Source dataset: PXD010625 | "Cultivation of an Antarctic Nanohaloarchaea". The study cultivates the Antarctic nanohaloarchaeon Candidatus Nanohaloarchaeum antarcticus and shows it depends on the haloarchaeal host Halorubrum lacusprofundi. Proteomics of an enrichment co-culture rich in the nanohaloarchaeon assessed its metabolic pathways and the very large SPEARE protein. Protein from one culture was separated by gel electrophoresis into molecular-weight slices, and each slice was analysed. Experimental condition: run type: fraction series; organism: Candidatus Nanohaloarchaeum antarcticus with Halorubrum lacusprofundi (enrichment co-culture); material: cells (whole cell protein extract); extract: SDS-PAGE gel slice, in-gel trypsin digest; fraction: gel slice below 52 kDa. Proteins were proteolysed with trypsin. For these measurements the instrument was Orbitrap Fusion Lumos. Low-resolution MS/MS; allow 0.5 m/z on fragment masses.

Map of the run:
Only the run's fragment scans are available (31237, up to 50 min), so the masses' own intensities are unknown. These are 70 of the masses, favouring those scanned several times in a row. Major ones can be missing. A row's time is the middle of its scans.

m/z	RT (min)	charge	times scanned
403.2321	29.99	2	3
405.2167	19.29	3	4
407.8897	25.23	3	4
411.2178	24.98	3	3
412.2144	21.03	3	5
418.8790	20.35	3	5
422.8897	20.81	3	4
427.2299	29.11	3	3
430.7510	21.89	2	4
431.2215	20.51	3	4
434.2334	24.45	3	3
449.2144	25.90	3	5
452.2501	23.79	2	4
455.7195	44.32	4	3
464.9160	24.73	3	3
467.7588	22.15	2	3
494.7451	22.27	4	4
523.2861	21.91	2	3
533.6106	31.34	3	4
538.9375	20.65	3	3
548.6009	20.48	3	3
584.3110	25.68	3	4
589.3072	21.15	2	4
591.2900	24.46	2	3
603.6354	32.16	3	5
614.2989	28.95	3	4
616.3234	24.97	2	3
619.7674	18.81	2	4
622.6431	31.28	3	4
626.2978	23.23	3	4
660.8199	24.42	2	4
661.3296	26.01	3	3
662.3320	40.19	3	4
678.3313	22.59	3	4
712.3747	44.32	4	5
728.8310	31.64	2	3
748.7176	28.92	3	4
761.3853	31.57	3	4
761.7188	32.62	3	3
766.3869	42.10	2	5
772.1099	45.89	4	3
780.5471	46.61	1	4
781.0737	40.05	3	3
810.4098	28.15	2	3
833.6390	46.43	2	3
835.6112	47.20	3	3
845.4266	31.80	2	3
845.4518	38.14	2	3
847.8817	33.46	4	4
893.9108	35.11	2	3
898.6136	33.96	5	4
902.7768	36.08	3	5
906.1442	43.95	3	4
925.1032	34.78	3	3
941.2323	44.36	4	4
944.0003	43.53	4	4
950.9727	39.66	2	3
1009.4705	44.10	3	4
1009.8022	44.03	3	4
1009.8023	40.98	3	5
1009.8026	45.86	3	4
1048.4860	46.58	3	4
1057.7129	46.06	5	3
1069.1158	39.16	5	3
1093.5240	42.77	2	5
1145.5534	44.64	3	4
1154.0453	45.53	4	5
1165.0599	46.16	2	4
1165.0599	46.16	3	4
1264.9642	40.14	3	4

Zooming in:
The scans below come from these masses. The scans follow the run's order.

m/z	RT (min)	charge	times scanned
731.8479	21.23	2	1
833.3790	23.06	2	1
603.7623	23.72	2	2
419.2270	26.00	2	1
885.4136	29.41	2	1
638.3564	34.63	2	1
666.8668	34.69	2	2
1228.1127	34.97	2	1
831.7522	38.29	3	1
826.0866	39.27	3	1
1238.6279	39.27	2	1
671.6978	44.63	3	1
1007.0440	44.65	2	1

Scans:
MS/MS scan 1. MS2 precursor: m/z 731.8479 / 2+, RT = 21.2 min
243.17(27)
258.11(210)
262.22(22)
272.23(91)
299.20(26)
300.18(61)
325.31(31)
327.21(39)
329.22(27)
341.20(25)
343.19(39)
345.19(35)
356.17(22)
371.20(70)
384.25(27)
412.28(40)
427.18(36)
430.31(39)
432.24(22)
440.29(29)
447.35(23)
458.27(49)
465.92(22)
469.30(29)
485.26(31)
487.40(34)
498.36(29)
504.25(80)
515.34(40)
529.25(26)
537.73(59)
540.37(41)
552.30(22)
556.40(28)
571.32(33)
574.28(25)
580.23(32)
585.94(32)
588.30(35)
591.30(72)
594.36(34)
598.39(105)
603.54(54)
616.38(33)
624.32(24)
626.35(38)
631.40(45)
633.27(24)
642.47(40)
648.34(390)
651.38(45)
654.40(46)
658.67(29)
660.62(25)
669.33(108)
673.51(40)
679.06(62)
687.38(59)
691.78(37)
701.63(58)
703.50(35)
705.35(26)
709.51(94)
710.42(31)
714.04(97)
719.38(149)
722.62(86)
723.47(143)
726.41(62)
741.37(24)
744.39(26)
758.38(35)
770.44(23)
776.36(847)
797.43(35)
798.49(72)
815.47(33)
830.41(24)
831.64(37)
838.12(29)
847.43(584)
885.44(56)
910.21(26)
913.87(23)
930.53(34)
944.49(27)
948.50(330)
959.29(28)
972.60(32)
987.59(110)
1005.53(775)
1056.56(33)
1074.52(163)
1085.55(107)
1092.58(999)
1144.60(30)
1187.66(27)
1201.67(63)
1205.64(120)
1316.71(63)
Ion assignments:
ion	m/z
b3	258.11
y2	262.22
a4	343.19
b4	371.20
b5-H2O	440.29
y4	447.35
b5	458.27
y5	504.25
b6	515.34
y6-NH3	574.28
a7	588.30
y6	591.30
b7-H2O	598.39
b7	616.38
y7	648.34
b8-H2O	669.33
b8	687.38
y8	719.38
precursor-H2O^2	722.62
b9-H2O	726.41
b9	744.39
y9-H2O	758.38
y9	776.36
b10-H2O	797.43
b10	815.47
y10-NH3	830.41
y10	847.43
y11-H2O	930.53
y11	948.50
y12	1005.53
y13-H2O	1074.52
y13	1092.58
y14-H2O	1187.66
b15	1201.67
y14	1205.64
y15-H2O	1316.71
Call: AGELSGTAGAGSGGQSR, probability 0.99

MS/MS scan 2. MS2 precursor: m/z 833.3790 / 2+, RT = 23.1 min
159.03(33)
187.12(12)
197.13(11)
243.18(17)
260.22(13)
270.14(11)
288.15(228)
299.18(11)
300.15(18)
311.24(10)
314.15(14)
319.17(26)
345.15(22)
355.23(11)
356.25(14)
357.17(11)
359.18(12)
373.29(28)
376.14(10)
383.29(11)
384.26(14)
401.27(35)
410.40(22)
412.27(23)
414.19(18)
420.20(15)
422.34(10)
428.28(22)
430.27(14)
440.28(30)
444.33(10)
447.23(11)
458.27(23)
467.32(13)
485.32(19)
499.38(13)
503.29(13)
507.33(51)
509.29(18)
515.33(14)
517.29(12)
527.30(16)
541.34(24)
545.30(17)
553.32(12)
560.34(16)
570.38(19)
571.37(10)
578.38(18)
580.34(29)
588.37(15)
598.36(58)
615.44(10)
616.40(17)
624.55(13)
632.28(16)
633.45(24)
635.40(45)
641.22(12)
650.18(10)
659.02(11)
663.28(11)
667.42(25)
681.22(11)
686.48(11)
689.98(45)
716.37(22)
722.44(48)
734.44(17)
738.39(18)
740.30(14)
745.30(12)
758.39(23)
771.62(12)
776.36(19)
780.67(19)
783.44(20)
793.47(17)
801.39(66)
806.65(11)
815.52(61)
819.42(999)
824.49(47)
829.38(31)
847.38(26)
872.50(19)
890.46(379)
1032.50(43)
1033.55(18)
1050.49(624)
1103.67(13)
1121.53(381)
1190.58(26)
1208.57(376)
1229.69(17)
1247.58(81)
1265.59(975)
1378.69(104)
Ion assignments:
ion	m/z
b2	159.03
b3	288.15
y3	319.17
a4	373.29
b4	401.27
y9^2	410.40
b5-H2O	440.28
b5	458.27
y5	507.33
b7-H2O	598.36
y14^2	633.45
y7	635.40
y15^2	689.98
y8	722.44
b8-H2O	758.39
y9-H2O	801.39
y9	819.42
precursor-H2O^2	824.49
b9-H2O	829.38
b9	847.38
y10	890.46
y11-H2O	1032.50
y11-H2O 13C	1033.55
y11	1050.49
y12	1121.53
y13-H2O	1190.58
y13	1208.57
y14-H2O	1247.58
y14	1265.59
y15	1378.69
Call: TGEIGSAC[+57.0215]APSGASTGSR, probability 0.99

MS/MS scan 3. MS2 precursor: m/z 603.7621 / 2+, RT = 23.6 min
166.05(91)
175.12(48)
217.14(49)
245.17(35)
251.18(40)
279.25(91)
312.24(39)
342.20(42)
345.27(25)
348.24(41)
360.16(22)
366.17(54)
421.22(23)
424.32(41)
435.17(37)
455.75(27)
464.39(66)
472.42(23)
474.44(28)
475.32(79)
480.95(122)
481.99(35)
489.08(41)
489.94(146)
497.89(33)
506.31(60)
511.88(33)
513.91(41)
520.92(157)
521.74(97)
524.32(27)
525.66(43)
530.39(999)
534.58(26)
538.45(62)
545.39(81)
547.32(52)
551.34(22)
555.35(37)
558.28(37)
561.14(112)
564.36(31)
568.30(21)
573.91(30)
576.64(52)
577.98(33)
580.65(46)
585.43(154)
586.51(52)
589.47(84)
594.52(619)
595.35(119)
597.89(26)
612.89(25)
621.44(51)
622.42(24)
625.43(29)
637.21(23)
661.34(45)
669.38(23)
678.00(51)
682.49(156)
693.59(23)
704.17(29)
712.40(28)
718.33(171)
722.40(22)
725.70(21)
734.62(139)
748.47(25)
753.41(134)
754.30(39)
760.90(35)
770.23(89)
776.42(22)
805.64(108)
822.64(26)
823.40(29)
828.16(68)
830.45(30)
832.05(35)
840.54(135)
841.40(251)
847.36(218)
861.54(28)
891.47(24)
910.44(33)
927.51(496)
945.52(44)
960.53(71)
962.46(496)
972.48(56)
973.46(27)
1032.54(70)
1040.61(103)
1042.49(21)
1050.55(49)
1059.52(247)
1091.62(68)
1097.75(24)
Ion assignments:
ion	m/z
y1	175.12
a2	217.14
b2	245.17
y2	312.24
b3-H2O	342.20
b3	360.16
y3	475.32
b4	489.08
y8^2	530.39
b5-H2O	585.43
b5-H2O 13C	586.51
precursor-H2O^2	594.52
y5	718.33
y6	847.36
y7	962.46
b8	1032.54
y8-NH3	1042.49
y8	1059.52
Call: FPDENEYHR, probability 0.95

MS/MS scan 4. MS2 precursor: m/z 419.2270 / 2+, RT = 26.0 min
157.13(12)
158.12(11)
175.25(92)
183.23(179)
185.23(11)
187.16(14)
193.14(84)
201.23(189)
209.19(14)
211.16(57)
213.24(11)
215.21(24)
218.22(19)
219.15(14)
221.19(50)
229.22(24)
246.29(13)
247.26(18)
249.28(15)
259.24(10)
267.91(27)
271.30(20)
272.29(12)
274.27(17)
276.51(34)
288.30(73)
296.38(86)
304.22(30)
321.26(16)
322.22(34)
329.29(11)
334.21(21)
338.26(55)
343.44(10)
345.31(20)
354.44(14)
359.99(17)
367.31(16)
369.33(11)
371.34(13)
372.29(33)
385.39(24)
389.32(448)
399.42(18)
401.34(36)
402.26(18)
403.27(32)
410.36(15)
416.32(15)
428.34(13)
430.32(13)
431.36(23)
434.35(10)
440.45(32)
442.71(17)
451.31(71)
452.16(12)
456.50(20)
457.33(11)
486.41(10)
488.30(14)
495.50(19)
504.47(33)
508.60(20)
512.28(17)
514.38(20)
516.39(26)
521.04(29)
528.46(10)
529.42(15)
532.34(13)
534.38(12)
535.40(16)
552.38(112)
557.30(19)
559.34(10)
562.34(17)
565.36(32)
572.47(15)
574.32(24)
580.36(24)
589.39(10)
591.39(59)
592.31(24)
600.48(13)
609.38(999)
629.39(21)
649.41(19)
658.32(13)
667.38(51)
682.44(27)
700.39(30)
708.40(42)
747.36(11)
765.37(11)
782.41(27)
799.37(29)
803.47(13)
Ion assignments:
ion	m/z
y1	175.25
a2	201.23
b2-H2O	211.16
b2	229.22
y2	288.30
y5-H2O^2	296.38
y3-NH3	372.29
y3	389.32
y4	552.38
y5-H2O	591.39
y5	609.38
y6	708.40
Call: EVGYTLR, probability 0.99

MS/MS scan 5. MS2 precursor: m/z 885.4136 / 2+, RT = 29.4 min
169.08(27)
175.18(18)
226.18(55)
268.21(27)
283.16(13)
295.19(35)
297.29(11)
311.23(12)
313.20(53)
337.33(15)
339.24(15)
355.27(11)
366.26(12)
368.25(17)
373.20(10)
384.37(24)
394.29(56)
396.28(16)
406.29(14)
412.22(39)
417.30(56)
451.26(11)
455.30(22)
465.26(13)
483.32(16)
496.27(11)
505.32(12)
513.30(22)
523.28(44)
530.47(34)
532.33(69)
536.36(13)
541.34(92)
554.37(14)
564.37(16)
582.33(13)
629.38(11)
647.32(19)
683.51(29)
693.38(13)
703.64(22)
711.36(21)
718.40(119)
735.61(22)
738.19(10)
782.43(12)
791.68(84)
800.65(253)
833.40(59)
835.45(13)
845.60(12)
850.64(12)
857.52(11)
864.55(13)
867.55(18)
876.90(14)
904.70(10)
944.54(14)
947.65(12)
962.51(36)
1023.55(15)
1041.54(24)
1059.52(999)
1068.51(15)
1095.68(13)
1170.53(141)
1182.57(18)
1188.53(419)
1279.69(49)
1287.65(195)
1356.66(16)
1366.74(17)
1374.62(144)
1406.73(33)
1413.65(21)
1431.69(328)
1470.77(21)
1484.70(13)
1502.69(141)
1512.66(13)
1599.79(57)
Ion assignments:
ion	m/z
y1	175.18
b3	268.21
y3	417.30
a6	455.30
y9^2	530.47
y4	532.33
a8	683.51
b8	711.36
y6	718.40
y15-H2O^2	791.68
y15^2	800.65
y7	833.40
y8	962.51
y9-H2O	1041.54
y9	1059.52
y10-H2O	1170.53
y10	1188.53
y11	1287.65
y12	1374.62
y13-H2O	1413.65
y13	1431.69
y14	1502.69
y15	1599.79
Call: GLPAGSVEPEDADDLER, probability 0.99

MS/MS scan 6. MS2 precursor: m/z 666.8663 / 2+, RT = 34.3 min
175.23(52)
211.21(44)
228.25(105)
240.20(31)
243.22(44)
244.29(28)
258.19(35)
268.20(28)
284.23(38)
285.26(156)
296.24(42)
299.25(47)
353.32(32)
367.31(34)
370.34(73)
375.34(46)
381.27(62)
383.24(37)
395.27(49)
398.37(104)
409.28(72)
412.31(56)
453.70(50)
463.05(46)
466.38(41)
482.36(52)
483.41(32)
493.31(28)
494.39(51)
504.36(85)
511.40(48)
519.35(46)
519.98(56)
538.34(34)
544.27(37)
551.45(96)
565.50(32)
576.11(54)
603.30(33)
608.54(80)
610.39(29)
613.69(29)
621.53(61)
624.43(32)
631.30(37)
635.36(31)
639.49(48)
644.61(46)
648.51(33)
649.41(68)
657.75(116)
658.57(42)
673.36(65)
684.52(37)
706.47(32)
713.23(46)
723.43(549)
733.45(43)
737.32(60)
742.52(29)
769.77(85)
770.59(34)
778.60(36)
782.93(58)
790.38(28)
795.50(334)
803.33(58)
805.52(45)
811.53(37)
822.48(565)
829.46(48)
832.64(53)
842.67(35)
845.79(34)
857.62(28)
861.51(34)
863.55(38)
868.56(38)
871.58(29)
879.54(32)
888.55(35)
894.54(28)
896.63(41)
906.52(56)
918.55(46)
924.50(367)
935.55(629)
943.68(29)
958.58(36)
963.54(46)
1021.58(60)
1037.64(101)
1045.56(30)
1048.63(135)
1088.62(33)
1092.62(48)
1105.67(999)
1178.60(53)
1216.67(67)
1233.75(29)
Ion assignments: none made
Call: no peptide assigned

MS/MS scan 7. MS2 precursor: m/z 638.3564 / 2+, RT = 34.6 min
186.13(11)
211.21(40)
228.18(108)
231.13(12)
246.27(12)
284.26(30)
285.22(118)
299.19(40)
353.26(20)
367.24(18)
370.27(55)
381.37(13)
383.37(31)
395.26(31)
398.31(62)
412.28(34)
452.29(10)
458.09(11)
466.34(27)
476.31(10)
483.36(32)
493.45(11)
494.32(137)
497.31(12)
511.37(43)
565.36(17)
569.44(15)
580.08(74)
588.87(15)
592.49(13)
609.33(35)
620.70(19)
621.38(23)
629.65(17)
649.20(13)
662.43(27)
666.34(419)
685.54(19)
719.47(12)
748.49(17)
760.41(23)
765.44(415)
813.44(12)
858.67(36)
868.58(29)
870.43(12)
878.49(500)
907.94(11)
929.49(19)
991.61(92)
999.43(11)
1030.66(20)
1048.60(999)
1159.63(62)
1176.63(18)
Ion assignments:
ion	m/z
b2-NH3	211.21
b2	228.18
b3	285.22
a4	370.27
y7^2	383.37
b4	398.31
a5	483.36
y4 or b5-NH3	494.32
b5	511.37
y5	609.33
y6	666.34
y7	765.44
y8	878.49
y9	991.61
y10	1048.60
y11-NH3	1159.63
Call: VQGLLVGDFATR, probability 0.99

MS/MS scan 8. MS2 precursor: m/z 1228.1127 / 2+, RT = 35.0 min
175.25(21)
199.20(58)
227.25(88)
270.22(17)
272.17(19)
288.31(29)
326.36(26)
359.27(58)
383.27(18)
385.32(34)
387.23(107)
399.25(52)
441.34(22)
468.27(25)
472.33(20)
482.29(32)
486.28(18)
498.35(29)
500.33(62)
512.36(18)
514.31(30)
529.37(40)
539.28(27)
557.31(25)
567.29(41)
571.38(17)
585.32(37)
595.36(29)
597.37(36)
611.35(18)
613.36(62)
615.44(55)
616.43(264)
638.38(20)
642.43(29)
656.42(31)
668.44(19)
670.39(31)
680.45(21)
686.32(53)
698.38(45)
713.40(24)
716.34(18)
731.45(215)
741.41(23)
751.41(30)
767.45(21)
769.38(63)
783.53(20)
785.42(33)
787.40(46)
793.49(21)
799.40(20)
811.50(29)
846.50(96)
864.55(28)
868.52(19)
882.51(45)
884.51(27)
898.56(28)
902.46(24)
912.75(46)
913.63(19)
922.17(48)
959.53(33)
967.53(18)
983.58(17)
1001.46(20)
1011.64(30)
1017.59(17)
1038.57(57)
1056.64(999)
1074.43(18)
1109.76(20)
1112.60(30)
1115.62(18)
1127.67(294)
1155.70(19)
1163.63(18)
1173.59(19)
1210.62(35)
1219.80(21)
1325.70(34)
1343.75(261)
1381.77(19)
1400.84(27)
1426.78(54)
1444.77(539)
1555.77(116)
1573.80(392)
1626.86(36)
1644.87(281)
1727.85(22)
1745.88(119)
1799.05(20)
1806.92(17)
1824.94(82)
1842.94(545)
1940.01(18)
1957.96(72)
Ion assignments:
ion	m/z
y1	175.25
a2	199.20
b2	227.25
y2-H2O	270.22
y2	288.31
b3	326.36
y3	359.27
b4	383.27
y4	472.33
b5	498.35
y5	529.37
a6	585.32
b6-H2O	595.36
b6	613.36
y6	616.43
y7-H2O	713.40
y7	731.45
y15^2	787.40
b8-H2O	793.49
b8	811.50
y8	846.50
b9	882.51
y18^2	922.17
y9	959.53
b10	1011.64
y10-H2O	1038.57
y10	1056.64
b11	1112.60
y11	1127.67
y13-H2O	1325.70
y13	1343.75
y14-H2O	1426.78
y14	1444.77
y15-H2O	1555.77
y15	1573.80
y16-H2O	1626.86
y16	1644.87
y17-H2O	1727.85
y17	1745.88
y18-H2O	1824.94
y18	1842.94
y19-H2O	1940.01
y19	1957.96
Call: ILVGDDPTAETDTAPIDDSGIALR, probability 0.99

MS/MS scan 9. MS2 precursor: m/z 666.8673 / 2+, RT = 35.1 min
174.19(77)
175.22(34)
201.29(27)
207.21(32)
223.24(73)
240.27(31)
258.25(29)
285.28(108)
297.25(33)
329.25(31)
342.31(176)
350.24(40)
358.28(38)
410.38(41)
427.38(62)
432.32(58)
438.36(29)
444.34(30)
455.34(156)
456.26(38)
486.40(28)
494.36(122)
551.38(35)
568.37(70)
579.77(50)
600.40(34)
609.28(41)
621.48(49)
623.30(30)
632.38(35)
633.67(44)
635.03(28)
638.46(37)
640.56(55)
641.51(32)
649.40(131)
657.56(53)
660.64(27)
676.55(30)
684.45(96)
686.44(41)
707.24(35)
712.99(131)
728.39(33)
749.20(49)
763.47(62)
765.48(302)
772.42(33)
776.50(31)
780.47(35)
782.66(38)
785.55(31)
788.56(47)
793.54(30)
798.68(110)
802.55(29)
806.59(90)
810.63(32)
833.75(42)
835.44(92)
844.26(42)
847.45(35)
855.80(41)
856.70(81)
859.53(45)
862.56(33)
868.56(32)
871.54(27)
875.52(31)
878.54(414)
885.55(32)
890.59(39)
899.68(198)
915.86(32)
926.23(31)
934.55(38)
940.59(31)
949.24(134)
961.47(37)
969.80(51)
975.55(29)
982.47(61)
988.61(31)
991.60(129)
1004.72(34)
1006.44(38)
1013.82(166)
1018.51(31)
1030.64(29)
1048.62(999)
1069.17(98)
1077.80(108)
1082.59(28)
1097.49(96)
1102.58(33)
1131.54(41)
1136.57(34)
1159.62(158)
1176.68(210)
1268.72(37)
Compared with scan 7, the neutral mass is about 57.02 Da heavier. The peaks in common include that scan's y5, y7, y8, y9 and y10. Moved by the same mass: that scan's b2 to 285.28, b3 to 342.31, b4 to 455.34, b5 to 568.37.
Ion assignments:
ion	m/z
y1	175.22
y2-H2O	258.25
b2	285.28
y3-H2O	329.25
b3	342.31
a4	427.38
b4-NH3	438.36
b4	455.34
b4 13C	456.26
y4	494.36
b5-NH3	551.38
b5	568.37
y5	609.28
y6-NH3 or b6-H2O	649.40
y7	765.48
y8	878.54
y9	991.60
y10-H2O	1030.64
y10	1048.62
y11-NH3	1159.62
y11	1176.68
Call: [+57.0215]-VQGLLVGDFATR, probability 0.85

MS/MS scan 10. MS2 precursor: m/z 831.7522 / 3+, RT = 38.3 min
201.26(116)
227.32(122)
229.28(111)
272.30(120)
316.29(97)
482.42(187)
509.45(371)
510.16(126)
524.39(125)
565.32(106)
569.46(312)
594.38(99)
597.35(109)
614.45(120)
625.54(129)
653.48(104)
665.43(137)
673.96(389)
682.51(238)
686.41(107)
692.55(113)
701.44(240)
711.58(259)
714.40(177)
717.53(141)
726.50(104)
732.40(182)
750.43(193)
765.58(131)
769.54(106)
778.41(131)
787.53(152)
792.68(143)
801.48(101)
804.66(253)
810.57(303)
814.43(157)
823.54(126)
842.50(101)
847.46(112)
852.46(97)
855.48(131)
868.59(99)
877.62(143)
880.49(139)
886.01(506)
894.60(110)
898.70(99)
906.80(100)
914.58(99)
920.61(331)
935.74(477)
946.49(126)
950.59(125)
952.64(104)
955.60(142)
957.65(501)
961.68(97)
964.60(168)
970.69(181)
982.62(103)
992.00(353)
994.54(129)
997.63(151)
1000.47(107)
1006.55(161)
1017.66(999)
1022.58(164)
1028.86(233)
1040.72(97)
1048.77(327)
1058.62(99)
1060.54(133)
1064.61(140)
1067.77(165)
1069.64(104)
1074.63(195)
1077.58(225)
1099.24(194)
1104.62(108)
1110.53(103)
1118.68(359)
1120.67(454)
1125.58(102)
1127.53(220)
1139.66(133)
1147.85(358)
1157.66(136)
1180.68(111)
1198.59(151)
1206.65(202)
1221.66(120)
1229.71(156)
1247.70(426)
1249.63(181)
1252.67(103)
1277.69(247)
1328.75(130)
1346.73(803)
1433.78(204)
Ion assignments:
ion	m/z
y9^2	509.45
y12^2	673.96
y6	692.55
b7	750.43
y7	823.54
b8	847.46
y8	920.61
b9	946.49
b18^2	982.62
y9	1017.66
b20-H2O^2	1058.62
b20^2	1067.77
y10	1118.68
y11	1247.70
y12	1346.73
Call: EGM[+15.9949]ETSVPVTVVETPPMYAVALR as its M+1 isotope, probability 0.99

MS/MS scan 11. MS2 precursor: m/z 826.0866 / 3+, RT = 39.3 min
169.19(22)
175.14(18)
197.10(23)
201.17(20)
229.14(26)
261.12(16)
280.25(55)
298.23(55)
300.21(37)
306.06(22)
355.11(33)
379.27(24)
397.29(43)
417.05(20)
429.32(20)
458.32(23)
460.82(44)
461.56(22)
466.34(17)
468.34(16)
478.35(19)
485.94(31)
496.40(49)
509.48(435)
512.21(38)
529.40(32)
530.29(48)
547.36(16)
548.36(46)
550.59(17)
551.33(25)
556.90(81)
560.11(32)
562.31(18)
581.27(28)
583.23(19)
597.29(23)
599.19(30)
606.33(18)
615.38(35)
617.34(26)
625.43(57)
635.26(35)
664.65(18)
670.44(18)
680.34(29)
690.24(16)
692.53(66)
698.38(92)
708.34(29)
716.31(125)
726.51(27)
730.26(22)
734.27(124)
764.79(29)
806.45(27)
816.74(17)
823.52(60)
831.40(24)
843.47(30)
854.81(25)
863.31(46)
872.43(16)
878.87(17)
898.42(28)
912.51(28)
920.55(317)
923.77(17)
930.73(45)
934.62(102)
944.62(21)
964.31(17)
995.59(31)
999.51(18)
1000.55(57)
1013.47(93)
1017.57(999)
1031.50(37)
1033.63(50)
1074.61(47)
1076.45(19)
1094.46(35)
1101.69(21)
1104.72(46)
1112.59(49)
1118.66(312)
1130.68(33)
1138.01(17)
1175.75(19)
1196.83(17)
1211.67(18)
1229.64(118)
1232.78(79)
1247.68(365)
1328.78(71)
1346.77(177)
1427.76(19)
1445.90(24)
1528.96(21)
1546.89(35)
Ion assignments:
ion	m/z
b2-H2O	169.19
b3-H2O	300.21
y4	458.32
y8^2	460.82
y9^2	509.48
y5	529.40
b5-H2O	530.29
b5	548.36
b11-H2O^2	556.90
b6-H2O	617.34
b6	635.26
y6	692.53
b7-H2O	716.31
b7	734.27
y7-NH3	806.45
b8	831.40
y8	920.55
y9-NH3	1000.55
b10-H2O	1013.47
y9	1017.57
b10	1031.50
y10-NH3	1101.69
b11-H2O	1112.59
y10	1118.66
b11	1130.68
b12	1229.64
y11	1247.68
y12-H2O	1328.78
y12	1346.77
y13	1445.90
y14	1546.89
Call: EGMETSVPVTVVETPPMYAVALR, probability 0.99

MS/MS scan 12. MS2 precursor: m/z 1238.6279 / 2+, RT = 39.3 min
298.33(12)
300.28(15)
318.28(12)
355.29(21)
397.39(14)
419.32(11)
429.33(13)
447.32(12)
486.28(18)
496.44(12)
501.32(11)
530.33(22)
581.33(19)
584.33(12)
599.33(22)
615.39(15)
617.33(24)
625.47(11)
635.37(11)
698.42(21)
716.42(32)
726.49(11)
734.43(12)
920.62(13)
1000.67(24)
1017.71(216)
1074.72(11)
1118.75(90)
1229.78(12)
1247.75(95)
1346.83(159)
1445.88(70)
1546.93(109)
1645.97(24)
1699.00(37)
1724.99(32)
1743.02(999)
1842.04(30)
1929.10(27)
Same neutral mass as scan 11, in a different charge state and at about the same time. Recurring here: scan 11's b7, y8, y9, y10, y11, y12, y13 and y14.
Ion assignments:
ion	m/z
b5-H2O	530.33
b6-H2O	617.33
b7-H2O	716.42
b7	734.43
y8	920.62
y9-NH3	1000.67
y9	1017.71
y10	1118.75
y11	1247.75
y12	1346.83
y13	1445.88
y14	1546.93
y15	1645.97
y16-H2O	1724.99
y16	1743.02
y17	1842.04
y18	1929.10
Call: EGMETSVPVTVVETPPMYAVALR, probability 0.99

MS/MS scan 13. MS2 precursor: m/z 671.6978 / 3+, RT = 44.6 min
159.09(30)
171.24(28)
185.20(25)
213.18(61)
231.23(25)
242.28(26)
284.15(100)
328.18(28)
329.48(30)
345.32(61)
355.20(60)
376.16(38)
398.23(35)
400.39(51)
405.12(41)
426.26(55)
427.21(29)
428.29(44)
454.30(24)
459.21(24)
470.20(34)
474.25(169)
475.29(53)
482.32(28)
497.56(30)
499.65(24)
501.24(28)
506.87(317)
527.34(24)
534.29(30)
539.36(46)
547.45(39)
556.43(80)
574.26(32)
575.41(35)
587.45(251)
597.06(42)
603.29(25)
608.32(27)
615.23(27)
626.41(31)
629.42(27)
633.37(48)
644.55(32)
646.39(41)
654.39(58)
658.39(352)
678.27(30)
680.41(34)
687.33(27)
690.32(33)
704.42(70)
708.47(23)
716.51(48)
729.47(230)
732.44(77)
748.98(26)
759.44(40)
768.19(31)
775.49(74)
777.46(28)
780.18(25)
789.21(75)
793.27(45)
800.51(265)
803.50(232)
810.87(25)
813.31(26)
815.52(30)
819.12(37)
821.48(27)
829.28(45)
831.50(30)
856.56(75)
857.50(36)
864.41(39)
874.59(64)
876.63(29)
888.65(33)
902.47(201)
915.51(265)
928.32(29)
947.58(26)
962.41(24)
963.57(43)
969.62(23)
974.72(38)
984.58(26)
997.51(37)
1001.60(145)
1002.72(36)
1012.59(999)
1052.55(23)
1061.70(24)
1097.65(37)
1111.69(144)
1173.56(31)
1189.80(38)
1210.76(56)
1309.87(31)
Ion assignments:
ion	m/z
W immonium	159.09
b2	171.24
b3	242.28
y3	345.32
b4	428.29
y4	474.25
y4 13C	475.29
y10^2	506.87
y11^2	556.43
b5	575.41
y5	587.45
y6	658.39
b6	704.42
y7	729.47
y8	800.51
b7	803.50
b8	902.47
y9	915.51
b9	1001.60
b9 13C	1002.72
y10	1012.59
y11	1111.69
y12	1210.76
y13	1309.87
Call: GLAWFEVVVPDAAALEAVR, probability 0.99

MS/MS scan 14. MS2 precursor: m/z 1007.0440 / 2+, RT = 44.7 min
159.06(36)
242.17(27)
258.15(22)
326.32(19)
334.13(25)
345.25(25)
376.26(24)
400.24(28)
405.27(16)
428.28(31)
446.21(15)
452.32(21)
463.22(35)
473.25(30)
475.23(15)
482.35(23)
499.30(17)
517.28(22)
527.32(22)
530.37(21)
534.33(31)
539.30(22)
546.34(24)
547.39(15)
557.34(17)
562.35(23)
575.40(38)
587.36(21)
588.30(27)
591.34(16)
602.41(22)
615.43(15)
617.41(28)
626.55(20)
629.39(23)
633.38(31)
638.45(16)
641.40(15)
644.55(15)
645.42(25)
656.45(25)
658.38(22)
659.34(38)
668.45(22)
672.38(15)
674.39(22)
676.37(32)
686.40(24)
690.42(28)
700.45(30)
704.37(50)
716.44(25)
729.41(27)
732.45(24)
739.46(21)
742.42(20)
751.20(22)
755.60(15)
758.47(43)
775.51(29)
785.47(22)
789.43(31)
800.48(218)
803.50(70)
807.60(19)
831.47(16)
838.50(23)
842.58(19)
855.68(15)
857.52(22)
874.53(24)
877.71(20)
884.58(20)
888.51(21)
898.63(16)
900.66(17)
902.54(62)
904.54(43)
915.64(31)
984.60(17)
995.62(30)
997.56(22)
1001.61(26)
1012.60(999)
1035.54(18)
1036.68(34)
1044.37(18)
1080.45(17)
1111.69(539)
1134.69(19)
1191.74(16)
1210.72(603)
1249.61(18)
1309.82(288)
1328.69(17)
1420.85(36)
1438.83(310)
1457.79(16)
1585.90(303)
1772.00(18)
The same neutral mass as scan 13, in a different charge state and at about the same time. The peaks in common include that scan's y6, y7, y8, y9, y10, y11, y12 and y13.
Ion assignments:
ion	m/z
W immonium	159.06
b3	242.17
y3	345.25
a4	400.24
b4	428.28
b5-H2O	557.34
b5	575.40
y5	587.36
y6	658.38
a6	676.37
b6-H2O	686.40
b6	704.37
y7	729.41
a7	775.51
b7-H2O	785.47
y8	800.48
b7	803.50
a8	874.53
b8	902.54
y9	915.64
y10-NH3	995.62
b9	1001.61
y10	1012.60
y11	1111.69
y12	1210.72
y13	1309.82
y14-H2O	1420.85
y14	1438.83
y15	1585.90
Call: GLAWFEVVVPDAAALEAVR, probability 0.99

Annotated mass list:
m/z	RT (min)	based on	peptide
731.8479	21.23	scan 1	AGELSGTAGAGSGGQSR
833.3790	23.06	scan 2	TGEIGSAC[+57.0215]APSGASTGSR
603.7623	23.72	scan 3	FPDENEYHR
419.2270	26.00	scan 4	EVGYTLR
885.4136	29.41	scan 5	GLPAGSVEPEDADDLER
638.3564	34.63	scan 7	VQGLLVGDFATR
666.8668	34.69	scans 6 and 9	[+57.0215]-VQGLLVGDFATR
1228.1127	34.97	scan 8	ILVGDDPTAETDTAPIDDSGIALR
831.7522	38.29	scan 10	EGM[+15.9949]ETSVPVTVVETPPMYAVALR as its M+1 isotope
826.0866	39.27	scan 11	EGMETSVPVTVVETPPMYAVALR
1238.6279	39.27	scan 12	EGMETSVPVTVVETPPMYAVALR
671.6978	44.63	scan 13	GLAWFEVVVPDAAALEAVR
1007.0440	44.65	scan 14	GLAWFEVVVPDAAALEAVR